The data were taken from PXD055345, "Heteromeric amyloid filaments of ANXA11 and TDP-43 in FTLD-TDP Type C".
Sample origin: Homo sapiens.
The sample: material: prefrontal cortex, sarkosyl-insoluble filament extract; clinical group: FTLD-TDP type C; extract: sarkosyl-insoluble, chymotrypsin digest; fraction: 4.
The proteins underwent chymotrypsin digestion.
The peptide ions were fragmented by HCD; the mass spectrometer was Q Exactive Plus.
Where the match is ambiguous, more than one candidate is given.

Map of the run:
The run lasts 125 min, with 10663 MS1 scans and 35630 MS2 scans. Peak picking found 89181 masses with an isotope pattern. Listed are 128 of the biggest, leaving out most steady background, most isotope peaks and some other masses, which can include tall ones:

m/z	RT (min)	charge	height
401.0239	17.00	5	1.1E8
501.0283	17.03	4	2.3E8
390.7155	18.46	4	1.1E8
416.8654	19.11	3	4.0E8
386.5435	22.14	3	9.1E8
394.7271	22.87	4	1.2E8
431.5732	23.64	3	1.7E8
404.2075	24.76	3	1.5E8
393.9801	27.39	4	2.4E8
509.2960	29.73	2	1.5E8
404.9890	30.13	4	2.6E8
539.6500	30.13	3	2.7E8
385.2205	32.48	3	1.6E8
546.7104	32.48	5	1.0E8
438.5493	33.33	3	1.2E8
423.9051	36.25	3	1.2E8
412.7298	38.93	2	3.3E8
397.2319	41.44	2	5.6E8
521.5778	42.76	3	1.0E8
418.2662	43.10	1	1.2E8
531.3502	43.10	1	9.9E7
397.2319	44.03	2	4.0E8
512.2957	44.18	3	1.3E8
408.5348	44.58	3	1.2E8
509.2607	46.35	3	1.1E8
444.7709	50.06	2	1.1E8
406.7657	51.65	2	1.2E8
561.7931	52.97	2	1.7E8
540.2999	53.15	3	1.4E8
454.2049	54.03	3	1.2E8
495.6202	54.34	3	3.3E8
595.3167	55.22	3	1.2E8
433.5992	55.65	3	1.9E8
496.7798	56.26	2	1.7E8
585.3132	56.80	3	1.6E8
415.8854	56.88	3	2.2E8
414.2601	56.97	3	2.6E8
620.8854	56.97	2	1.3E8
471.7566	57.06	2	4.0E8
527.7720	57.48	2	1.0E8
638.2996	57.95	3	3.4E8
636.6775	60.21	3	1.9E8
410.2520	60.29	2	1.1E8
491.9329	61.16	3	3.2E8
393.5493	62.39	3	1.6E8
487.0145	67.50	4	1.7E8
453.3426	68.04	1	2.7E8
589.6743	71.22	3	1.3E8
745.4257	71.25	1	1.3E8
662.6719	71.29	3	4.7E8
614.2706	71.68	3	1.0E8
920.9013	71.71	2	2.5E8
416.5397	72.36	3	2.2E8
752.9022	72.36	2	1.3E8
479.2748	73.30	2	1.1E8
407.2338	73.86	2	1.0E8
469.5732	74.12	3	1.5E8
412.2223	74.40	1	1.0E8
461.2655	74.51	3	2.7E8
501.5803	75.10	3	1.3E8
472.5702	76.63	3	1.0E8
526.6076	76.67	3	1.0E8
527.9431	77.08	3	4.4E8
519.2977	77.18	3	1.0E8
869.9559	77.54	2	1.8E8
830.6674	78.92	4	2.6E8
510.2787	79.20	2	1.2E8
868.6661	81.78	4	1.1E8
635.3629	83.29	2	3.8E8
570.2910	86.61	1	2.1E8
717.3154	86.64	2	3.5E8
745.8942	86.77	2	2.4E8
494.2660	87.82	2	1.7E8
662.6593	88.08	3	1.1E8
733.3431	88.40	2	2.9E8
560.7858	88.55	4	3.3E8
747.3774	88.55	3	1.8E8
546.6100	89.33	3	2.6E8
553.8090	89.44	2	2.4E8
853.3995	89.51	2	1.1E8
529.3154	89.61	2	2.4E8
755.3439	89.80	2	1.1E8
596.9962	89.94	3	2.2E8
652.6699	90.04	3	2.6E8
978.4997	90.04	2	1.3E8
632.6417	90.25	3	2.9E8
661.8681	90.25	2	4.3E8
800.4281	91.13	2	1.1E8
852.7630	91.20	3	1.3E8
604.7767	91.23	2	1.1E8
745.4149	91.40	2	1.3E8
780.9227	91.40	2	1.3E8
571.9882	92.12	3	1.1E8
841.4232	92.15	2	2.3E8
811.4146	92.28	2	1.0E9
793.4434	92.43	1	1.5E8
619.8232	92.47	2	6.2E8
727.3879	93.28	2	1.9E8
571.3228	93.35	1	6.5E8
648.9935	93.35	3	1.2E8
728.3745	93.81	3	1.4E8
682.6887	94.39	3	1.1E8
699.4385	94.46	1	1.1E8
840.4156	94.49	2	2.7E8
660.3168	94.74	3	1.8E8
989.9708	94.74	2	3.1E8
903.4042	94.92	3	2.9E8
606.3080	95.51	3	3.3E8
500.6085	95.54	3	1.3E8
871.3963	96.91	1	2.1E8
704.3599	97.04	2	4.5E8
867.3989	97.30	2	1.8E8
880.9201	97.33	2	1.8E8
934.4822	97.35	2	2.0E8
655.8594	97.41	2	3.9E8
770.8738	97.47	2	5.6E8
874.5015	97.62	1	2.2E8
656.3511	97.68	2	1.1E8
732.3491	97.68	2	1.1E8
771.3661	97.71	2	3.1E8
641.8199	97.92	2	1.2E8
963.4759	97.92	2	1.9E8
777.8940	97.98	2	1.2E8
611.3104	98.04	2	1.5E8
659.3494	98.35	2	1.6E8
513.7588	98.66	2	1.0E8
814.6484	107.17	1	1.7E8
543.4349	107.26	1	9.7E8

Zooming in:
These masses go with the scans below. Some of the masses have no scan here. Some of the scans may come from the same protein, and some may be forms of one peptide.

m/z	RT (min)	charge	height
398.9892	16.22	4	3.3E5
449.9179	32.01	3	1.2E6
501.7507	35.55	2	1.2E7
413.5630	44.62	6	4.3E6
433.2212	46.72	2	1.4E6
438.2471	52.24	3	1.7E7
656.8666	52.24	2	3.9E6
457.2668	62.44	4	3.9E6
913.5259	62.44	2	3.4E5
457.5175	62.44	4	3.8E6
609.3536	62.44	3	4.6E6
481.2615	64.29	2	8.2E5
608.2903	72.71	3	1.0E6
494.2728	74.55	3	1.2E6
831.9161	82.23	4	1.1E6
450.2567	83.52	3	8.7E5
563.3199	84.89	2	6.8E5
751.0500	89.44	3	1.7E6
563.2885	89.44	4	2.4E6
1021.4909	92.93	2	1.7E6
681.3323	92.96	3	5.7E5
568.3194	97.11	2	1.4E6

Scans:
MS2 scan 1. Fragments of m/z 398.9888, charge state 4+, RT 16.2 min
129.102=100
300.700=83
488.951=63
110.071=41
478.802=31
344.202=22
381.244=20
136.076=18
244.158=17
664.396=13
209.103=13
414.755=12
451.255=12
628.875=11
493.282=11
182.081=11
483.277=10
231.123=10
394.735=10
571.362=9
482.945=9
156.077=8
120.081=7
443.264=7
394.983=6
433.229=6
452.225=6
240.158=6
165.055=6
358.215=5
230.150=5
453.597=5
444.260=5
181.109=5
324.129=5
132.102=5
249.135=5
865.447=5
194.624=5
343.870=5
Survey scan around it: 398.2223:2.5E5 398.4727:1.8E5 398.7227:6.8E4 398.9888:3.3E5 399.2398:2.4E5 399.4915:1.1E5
Peak labels: 132.102 (y1), 300.700 (y5++), 358.215 (y6++), 414.755 (y7++), 478.802 (y8++), 571.362 (y10++), 381.244 (y10+++), 628.875 (y11++), 664.396 (y12++), 443.264 (y12+++), 488.951 (y13+++), 452.225 (b4), 249.135 (b2-NH3), 394.735 (parent-NH3++++), 181.109 (internal HA-CO), 209.103 (internal HA), 324.129 (internal HAD), 110.071 (Imm-H), 394.983 (parent-NH3++++ 13C)
Proposed peptides:
* KHADGKKIDGRRVL (prob. 99%)
Protein: U1 small nuclear ribonucleoprotein 70 kDa (SNRNP70, P08621)

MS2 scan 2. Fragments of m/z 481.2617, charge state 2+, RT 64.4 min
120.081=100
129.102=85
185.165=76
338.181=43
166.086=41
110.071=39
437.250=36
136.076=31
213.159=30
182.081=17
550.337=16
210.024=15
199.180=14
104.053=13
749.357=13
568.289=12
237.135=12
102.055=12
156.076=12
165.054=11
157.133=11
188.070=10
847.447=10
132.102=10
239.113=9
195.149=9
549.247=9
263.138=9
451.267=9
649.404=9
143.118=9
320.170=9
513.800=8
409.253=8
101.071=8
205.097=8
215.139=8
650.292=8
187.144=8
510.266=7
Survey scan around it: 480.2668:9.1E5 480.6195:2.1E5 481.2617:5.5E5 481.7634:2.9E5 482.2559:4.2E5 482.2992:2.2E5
Peak labels: 182.081 (y1), 549.247 (y4), 650.292 (y5), 749.357 (y6), 213.159 (b2), 550.337 (b5), 649.404 (b6), 195.149 (b2-H2O), 185.165 (a2), 320.170 (internal VTH-H2O), 338.181 (internal VTH), 437.250 (internal VTHV), 451.267 (internal LVTH), 104.053 (Imm-M), 110.071 (Imm-H), 136.076 (Imm-Y)
Proposed peptides:
* VLVTHVMY (prob. 99%)
Protein: Heme transporter HRG1 (SLC48A1, Q6P1K1)

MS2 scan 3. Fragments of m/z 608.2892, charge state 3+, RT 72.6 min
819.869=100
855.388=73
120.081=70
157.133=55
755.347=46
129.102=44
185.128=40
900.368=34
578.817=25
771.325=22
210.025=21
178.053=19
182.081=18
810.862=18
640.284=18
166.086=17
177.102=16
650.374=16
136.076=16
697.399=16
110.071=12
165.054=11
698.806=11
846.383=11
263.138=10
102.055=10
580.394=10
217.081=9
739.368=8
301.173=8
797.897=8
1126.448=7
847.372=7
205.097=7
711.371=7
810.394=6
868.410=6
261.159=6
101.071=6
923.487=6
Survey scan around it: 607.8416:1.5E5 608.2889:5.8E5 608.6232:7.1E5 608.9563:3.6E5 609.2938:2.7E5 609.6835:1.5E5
Peak labels: 166.086 (y1), 640.284 (y5), 771.325 (y6), 900.368 (y7), 698.806 (y11++), 755.347 (y12++), 819.869 (y13++), 855.388 (y14++), 185.128 (b2), 697.399 (b6), 923.487 (b8), 205.097 (y2-H2O), 810.862 (y13-H2O++), 846.383 (y14-H2O++), 157.133 (a2), 102.055 (Imm-E), 120.081 (Imm-F)
Proposed peptides:
* LAELRNPEEMTRC(+57.02)GF (prob. 99%)
Protein: Tubulin-specific chaperone D (TBCD, Q9BTW9)

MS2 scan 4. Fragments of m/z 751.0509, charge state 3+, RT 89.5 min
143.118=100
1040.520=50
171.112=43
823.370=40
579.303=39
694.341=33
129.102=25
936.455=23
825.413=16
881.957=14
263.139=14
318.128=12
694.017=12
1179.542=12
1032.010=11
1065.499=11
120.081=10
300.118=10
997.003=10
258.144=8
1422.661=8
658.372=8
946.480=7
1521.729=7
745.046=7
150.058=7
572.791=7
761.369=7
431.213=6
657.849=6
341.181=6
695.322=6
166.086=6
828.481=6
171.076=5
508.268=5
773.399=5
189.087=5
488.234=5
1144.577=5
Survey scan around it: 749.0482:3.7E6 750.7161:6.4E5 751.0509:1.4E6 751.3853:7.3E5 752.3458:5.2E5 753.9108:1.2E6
Peak labels: 166.086 (y1), 508.268 (y3), 579.303 (y4), 823.370 (y6), 936.455 (y7), 1065.499 (y8), 1179.542 (y9), 1422.661 (y11), 1521.729 (y12), 761.369 (y12++), 825.413 (y13++), 881.957 (y14++), 946.480 (y15++), 997.003 (y16++), 1040.520 (y17++), 694.017 (y17+++), 171.112 (b2), 258.144 (b3), 488.234 (b5), 828.481 (b8), 657.849 (b12++), 1032.010 (y17-NH3++), 341.181 (b4-H2O), 143.118 (a2), 745.046 (parent-NH3+++), 171.076 (internal ST-H2O), 189.087 (internal ST), 300.118 (internal STE-H2O), 318.128 (internal STE), 431.213 (internal STEI), 120.081 (Imm-F)
Proposed peptides:
* AVSTEIKVDKNEIEDARWF via the M+1 peak (prob. 99%)
Protein: NAD-capped RNA hydrolase NUDT12 (NUDT12, Q9BQG2)

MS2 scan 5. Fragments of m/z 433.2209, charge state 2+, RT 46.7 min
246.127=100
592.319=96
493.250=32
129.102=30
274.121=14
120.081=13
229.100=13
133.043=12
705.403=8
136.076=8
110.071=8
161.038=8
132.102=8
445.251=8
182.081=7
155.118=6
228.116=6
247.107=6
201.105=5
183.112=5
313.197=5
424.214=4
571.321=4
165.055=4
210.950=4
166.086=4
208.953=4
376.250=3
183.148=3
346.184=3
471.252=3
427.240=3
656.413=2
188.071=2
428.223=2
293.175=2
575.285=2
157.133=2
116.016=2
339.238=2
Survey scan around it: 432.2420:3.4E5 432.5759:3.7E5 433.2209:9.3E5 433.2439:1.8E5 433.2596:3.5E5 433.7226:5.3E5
Peak labels: 166.086 (y1), 493.250 (y4), 592.319 (y5), 705.403 (y6), 274.121 (b2), 133.043 (a1), 246.127 (a2), 424.214 (parent-H2O++), 313.197 (internal VGR), 427.240 (internal VGRN), 120.081 (Imm-F)
Proposed peptides:
* C(+57.02)IVGRNF (prob. 99%)
Protein: Dynein light chain 1, cytoplasmic (DYNLL1, P63167) (or a close relative)

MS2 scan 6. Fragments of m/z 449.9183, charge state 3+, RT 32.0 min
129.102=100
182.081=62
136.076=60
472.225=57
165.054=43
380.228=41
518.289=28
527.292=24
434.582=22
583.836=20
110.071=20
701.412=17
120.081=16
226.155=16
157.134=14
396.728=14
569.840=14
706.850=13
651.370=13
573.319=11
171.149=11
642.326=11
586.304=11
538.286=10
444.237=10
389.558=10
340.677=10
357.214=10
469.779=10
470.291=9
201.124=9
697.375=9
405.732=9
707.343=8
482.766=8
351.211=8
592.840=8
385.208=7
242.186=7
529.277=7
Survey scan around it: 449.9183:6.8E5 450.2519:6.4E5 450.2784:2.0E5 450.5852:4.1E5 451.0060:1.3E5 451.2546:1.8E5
Peak labels: 182.081 (y1), 538.286 (y4), 651.370 (y5), 472.225 (b4), 697.375 (b6), 405.732 (b7++), 469.779 (b8++), 527.292 (b9++), 583.836 (b10++), 340.677 (b6-NH3++), 396.728 (b7-H2O++), 518.289 (b9-H2O++), 444.237 (parent-NH3+++), 226.155 (internal PK), 242.186 (internal KL), 357.214 (internal LKD), 136.076 (Imm-Y)
Proposed peptides:
* NRSNPKLKDLY (prob. 99%)
Protein: FACT complex subunit SPT16 (SUPT16H, Q9Y5B9)

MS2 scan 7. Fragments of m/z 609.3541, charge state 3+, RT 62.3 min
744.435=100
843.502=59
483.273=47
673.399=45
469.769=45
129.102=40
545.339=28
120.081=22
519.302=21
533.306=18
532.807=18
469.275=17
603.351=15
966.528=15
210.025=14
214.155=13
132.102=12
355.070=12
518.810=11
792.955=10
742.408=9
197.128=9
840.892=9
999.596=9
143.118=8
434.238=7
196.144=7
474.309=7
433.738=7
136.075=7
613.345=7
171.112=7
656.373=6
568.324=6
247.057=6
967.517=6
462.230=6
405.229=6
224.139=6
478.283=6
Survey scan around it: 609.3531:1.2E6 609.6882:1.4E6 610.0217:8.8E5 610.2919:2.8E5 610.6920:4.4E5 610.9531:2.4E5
Peak labels: 132.102 (y1), 545.339 (y5), 673.399 (y6), 744.435 (y7), 843.502 (y8), 999.596 (y10), 792.955 (y15++), 656.373 (y6-NH3), 224.139 (b2-H2O), 405.229 (b7-H2O++), 433.738 (b8-H2O++), 966.528 (b9-NH3), 483.273 (b9-H2O++), 532.807 (b10-H2O++), 533.306 (b10-NH3++), 568.324 (b11-H2O++), 214.155 (a2), 603.351 (parent-H2O+++), 143.118 (internal VA-CO), 171.112 (internal VA), 434.238 (b8-H2O++ 13C)
Proposed peptides:
* QLKEKEAGVVAQARSVL (prob. 99%)
Protein: NAD-capped RNA hydrolase NUDT12 (NUDT12, Q9BQG2)

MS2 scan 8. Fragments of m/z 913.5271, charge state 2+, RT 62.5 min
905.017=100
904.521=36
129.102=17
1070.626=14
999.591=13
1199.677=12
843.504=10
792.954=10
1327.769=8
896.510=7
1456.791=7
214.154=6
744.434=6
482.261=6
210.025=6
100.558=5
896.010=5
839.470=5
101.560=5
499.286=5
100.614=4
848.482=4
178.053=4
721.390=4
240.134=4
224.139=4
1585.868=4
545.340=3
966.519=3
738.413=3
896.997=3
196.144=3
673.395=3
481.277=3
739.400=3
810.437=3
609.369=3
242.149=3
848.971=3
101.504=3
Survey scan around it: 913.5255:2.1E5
The same neutral mass as scan 7, in a different charge state and at about the same time. The peaks in common include that scan's y5, y6, y7, y8, y10 and y15++.
Peak labels: 545.340 (y5), 673.395 (y6), 744.434 (y7), 843.504 (y8), 999.591 (y10), 1070.626 (y11), 1199.677 (y12), 1327.769 (y13), 792.954 (y15++), 242.149 (b2), 499.286 (b4), 224.139 (b2-H2O), 481.277 (b4-H2O), 482.261 (b4-NH3), 609.369 (b5-H2O), 738.413 (b6-H2O), 739.400 (b6-NH3), 810.437 (b7-NH3), 966.519 (b9-NH3), 839.470 (b16-NH3++), 214.154 (a2), 904.521 (parent-H2O++), 905.017 (parent-NH3++)
Proposed peptides:
* QLKEKEAGVVAQARSVL (prob. 99%)
Protein: NAD-capped RNA hydrolase NUDT12 (NUDT12, Q9BQG2)

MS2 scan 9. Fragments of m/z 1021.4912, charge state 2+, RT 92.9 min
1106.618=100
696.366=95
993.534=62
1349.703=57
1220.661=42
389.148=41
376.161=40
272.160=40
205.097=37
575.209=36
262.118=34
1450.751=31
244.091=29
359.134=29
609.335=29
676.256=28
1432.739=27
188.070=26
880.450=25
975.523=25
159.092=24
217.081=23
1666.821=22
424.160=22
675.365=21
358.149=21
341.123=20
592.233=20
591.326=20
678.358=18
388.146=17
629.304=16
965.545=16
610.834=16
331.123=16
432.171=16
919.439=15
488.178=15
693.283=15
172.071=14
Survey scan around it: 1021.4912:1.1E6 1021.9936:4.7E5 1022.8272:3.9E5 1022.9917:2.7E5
Peak labels: 205.097 (y1), 262.118 (y2), 376.161 (y3), 592.233 (y5), 693.283 (y6), 272.160 (b3), 609.335 (b6), 696.366 (b7), 880.450 (b9), 993.534 (b10), 1106.618 (b11), 1220.661 (b12), 610.834 (b12++), 1349.703 (b13), 1450.751 (b14), 1666.821 (b16), 358.149 (y3-H2O), 359.134 (y3-NH3), 488.178 (y4-NH3), 575.209 (y5-NH3), 676.256 (y6-NH3), 591.326 (b6-H2O), 678.358 (b7-H2O), 975.523 (b10-H2O), 1432.739 (b14-H2O), 965.545 (a10), 172.071 (internal NG), 217.081 (internal SE), 244.091 (internal NE), 331.123 (internal SEN), 388.146 (internal SENG), 432.171 (internal NETS), 159.092 (Imm-W)
Proposed peptides:
* TGILSHSPSLLNETSENGW (prob. 99%)
Protein: NAD-capped RNA hydrolase NUDT12 (NUDT12, Q9BQG2)

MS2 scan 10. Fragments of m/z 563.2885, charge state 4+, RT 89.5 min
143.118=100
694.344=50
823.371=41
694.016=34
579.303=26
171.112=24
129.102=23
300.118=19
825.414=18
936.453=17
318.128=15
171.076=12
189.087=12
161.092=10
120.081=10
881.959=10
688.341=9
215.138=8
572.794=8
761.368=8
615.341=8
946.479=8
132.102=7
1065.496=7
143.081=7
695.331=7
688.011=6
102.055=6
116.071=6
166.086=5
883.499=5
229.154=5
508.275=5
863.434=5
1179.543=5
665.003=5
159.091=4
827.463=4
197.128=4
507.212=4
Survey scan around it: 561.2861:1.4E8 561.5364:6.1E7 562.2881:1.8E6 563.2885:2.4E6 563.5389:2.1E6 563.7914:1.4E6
Peak labels: 166.086 (y1), 579.303 (y4), 823.371 (y6), 936.453 (y7), 1065.496 (y8), 1179.543 (y9), 761.368 (y12++), 825.414 (y13++), 881.959 (y14++), 946.479 (y15++), 665.003 (y16+++), 694.016 (y17+++), 171.112 (b2), 863.434 (b16-NH3++), 143.118 (a2), 161.092 (internal ST-CO), 171.076 (internal ST-H2O), 189.087 (internal ST), 300.118 (internal STE-H2O), 318.128 (internal STE), 102.055 (Imm-E), 120.081 (Imm-F), 159.091 (Imm-W), 694.344 (y17+++ 13C)
Proposed peptides:
* AVSTEIKVDKNEIEDARWF (prob. 99%)
Protein: NAD-capped RNA hydrolase NUDT12 (NUDT12, Q9BQG2)

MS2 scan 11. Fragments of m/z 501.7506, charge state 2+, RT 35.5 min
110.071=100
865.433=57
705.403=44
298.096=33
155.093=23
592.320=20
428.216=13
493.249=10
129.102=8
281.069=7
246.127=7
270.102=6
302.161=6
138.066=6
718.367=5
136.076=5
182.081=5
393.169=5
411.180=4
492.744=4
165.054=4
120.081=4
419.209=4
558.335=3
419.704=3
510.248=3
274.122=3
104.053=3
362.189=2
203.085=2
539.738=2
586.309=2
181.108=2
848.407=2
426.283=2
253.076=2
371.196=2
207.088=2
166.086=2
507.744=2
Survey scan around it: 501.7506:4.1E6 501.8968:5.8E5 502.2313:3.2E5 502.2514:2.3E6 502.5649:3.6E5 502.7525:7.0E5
Compared with scan 5, this peptide measures about 137.06 Da heavier. The peaks in common include that scan's y1, y4, y5 and y6. Moved by the same mass: that scan's b2 to 411.180 (b3 here).
Peak labels: 166.086 (y1), 493.249 (y4), 592.320 (y5), 705.403 (y6), 865.433 (y7), 298.096 (b2), 411.180 (b3), 510.248 (b4), 362.189 (b6++), 419.209 (b7++), 848.407 (y7-NH3), 393.169 (b3-H2O), 270.102 (a2), 492.744 (parent-H2O++), 246.127 (internal C(+57.02)I-CO), 274.122 (internal C(+57.02)I), 426.283 (internal IVGR), 110.071 (Imm-H), 120.081 (Imm-F)
Proposed peptides:
* HC(+57.02)IVGRNF (prob. 99%)
Protein: Dynein light chain 1, cytoplasmic (DYNLL1, P63167) (or a close relative)

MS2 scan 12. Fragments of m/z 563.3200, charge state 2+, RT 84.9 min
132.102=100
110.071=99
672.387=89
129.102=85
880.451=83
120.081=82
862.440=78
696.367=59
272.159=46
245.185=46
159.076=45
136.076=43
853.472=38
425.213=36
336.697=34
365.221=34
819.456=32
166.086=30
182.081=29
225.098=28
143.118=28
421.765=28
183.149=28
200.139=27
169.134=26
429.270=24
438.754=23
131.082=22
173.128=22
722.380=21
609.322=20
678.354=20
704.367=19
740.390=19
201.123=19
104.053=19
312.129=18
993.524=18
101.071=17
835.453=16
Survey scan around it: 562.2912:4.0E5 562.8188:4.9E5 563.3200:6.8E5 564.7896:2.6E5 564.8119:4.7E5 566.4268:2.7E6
Peak labels: 132.102 (y1), 245.185 (y2), 429.270 (y4), 740.390 (y7), 853.472 (y8), 159.076 (b2), 272.159 (b3), 696.367 (b7), 880.451 (b9), 993.524 (b10), 722.380 (y7-H2O), 678.354 (b7-H2O), 862.440 (b9-H2O), 131.082 (a2), 173.128 (internal LS-CO), 201.123 (internal LS), 225.098 (internal SH), 312.129 (internal SHS), 425.213 (internal LSHS), 110.071 (Imm-H)
Proposed peptides:
* TGILSHSPSLL via the M+1 peak (prob. 99%)
Protein: NAD-capped RNA hydrolase NUDT12 (NUDT12, Q9BQG2)

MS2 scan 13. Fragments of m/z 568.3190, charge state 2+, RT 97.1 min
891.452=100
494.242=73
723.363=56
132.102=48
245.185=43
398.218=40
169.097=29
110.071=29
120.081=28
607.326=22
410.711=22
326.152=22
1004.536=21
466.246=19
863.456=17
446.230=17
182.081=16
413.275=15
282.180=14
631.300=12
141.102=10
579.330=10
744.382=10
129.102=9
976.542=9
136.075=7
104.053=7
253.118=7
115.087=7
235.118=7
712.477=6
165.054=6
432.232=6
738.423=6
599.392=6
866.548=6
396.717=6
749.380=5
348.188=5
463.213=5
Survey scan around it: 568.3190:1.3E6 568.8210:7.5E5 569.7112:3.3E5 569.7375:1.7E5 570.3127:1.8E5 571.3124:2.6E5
Peak labels: 132.102 (y1), 245.185 (y2), 413.275 (y4), 738.423 (y7), 398.218 (b3), 723.363 (b6), 410.711 (b7++), 891.452 (b8), 446.230 (b8++), 1004.536 (b9), 863.456 (a8), 976.542 (a9), 141.102 (internal PA-CO), 169.097 (internal PA), 235.118 (internal HP), 282.180 (internal PAL), 326.152 (internal PPM), 463.213 (internal HPPM), 494.242 (internal PPMPA), 607.326 (internal PPMPAL), 104.053 (Imm-M), 110.071 (Imm-H), 120.081 (Imm-F)
Proposed peptides:
* FLHPPMPALL (prob. 99%)
Protein: NAD-capped RNA hydrolase NUDT12 (NUDT12, Q9BQG2)

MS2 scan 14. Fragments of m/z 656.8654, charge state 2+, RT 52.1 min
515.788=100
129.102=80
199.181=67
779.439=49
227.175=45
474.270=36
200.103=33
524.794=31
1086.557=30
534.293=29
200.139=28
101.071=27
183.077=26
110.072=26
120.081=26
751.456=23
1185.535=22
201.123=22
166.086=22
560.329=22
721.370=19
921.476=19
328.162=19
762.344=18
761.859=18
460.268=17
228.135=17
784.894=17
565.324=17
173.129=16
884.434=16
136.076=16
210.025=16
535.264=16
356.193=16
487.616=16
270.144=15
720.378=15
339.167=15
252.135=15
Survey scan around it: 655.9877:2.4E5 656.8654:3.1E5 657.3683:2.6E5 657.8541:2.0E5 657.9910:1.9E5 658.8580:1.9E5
Peak labels: 166.086 (y1), 534.293 (y5), 1086.557 (y10), 227.175 (b2), 779.439 (b7), 474.270 (b9++), 524.794 (b10++), 535.264 (y10-NH3++), 515.788 (b10-H2O++), 565.324 (b11-H2O++), 199.181 (a2), 173.129 (internal TV-CO), 200.139 (internal AK), 201.123 (internal TV), 252.135 (internal PAT-H2O), 270.144 (internal PAT), 110.072 (Imm-H), 120.081 (Imm-F)
Proposed peptides:
* LLAKESHPATVF (prob. 90%)
Protein: NAD-capped RNA hydrolase NUDT12 (NUDT12, Q9BQG2)

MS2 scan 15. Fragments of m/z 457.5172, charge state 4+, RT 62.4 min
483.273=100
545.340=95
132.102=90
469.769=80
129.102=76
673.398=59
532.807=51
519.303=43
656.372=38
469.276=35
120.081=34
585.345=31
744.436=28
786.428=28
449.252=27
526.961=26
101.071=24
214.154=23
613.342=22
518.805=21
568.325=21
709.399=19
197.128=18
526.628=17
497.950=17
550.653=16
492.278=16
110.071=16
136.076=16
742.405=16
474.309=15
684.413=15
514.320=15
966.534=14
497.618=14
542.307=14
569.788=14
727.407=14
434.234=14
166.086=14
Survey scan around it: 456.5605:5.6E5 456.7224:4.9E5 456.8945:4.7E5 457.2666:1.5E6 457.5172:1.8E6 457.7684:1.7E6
Peak labels: 132.102 (y1), 545.340 (y5), 673.398 (y6), 744.436 (y7), 492.278 (b9++), 656.372 (y6-NH3), 727.407 (y7-NH3), 434.234 (b8-NH3++), 483.273 (b9-H2O++), 532.807 (b10-H2O++), 568.325 (b11-H2O++), 101.071 (a1), 214.154 (a2)
Proposed peptides:
* QLKEKEAGVVAQARSVL via the M+1 peak (prob. 90%)
Protein: NAD-capped RNA hydrolase NUDT12 (NUDT12, Q9BQG2)

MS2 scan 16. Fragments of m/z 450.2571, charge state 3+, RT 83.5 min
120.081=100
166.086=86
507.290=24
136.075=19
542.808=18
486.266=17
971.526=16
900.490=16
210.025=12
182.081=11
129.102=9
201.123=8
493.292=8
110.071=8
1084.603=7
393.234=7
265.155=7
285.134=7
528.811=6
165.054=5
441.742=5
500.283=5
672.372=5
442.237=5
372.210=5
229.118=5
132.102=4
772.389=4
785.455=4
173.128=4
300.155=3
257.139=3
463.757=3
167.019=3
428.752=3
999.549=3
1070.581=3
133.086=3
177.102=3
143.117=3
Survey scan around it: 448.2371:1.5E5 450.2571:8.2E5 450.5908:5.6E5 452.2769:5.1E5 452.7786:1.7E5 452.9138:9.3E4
Peak labels: 166.086 (y1), 265.155 (y2), 672.372 (b6), 785.455 (b7), 393.234 (b7++), 900.490 (b8), 507.290 (b9++), 1084.603 (b10), 542.808 (b10++), 441.742 (b8-H2O++), 442.237 (b8-NH3++), 201.123 (internal LD-CO), 229.118 (internal LD), 300.155 (internal ALD), 120.081 (Imm-F)
Proposed peptides:
* KSRQTALDIAVF (prob. 99%)
Protein: NAD-capped RNA hydrolase NUDT12 (NUDT12, Q9BQG2)

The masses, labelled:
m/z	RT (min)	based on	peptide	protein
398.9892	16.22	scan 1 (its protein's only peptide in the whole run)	KHADGKKIDGRRVL	SNRNP70 (rests on one peptide)
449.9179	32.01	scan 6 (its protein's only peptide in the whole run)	NRSNPKLKDLY	SUPT16H (rests on one peptide)
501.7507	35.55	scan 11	HC(+57.02)IVGRNF	DYNLL1 (or a close relative)
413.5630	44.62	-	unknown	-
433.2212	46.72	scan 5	C(+57.02)IVGRNF	DYNLL1 (or a close relative)
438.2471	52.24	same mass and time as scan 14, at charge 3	LLAKESHPATVF	NUDT12
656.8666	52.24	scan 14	LLAKESHPATVF	NUDT12
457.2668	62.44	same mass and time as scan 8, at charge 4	QLKEKEAGVVAQARSVL	NUDT12
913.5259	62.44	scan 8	QLKEKEAGVVAQARSVL	NUDT12
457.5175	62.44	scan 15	QLKEKEAGVVAQARSVL via the M+1 peak	NUDT12
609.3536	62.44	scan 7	QLKEKEAGVVAQARSVL	NUDT12
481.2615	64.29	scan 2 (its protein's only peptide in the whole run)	VLVTHVMY	SLC48A1 (rests on one peptide)
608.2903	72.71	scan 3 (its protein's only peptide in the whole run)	LAELRNPEEMTRC(+57.02)GF	TBCD (rests on one peptide)
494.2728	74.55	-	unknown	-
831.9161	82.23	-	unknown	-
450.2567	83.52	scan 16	KSRQTALDIAVF	NUDT12
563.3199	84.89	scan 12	TGILSHSPSLL via the M+1 peak	NUDT12
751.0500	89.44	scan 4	AVSTEIKVDKNEIEDARWF via the M+1 peak	NUDT12
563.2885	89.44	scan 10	AVSTEIKVDKNEIEDARWF	NUDT12
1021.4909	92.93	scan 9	TGILSHSPSLLNETSENGW	NUDT12
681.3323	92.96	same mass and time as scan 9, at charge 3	TGILSHSPSLLNETSENGW	NUDT12
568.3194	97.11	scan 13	FLHPPMPALL	NUDT12

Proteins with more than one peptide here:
- Scans 4, 7, 8, 9, 10, 12, 13, 14, 15 and 16: 7 peptides of NAD-capped RNA hydrolase NUDT12 (NUDT12, Q9BQG2). These scans cover residues 29-47, 77-88, 139-150, 249-275 and 404-422 of its 462 residues.
- Scans 5 and 11: 2 peptides of Dynein light chain 1, cytoplasmic (DYNLL1, P63167). These scans cover residues 55-62 of its 89 residues. Each could also come from a close relative.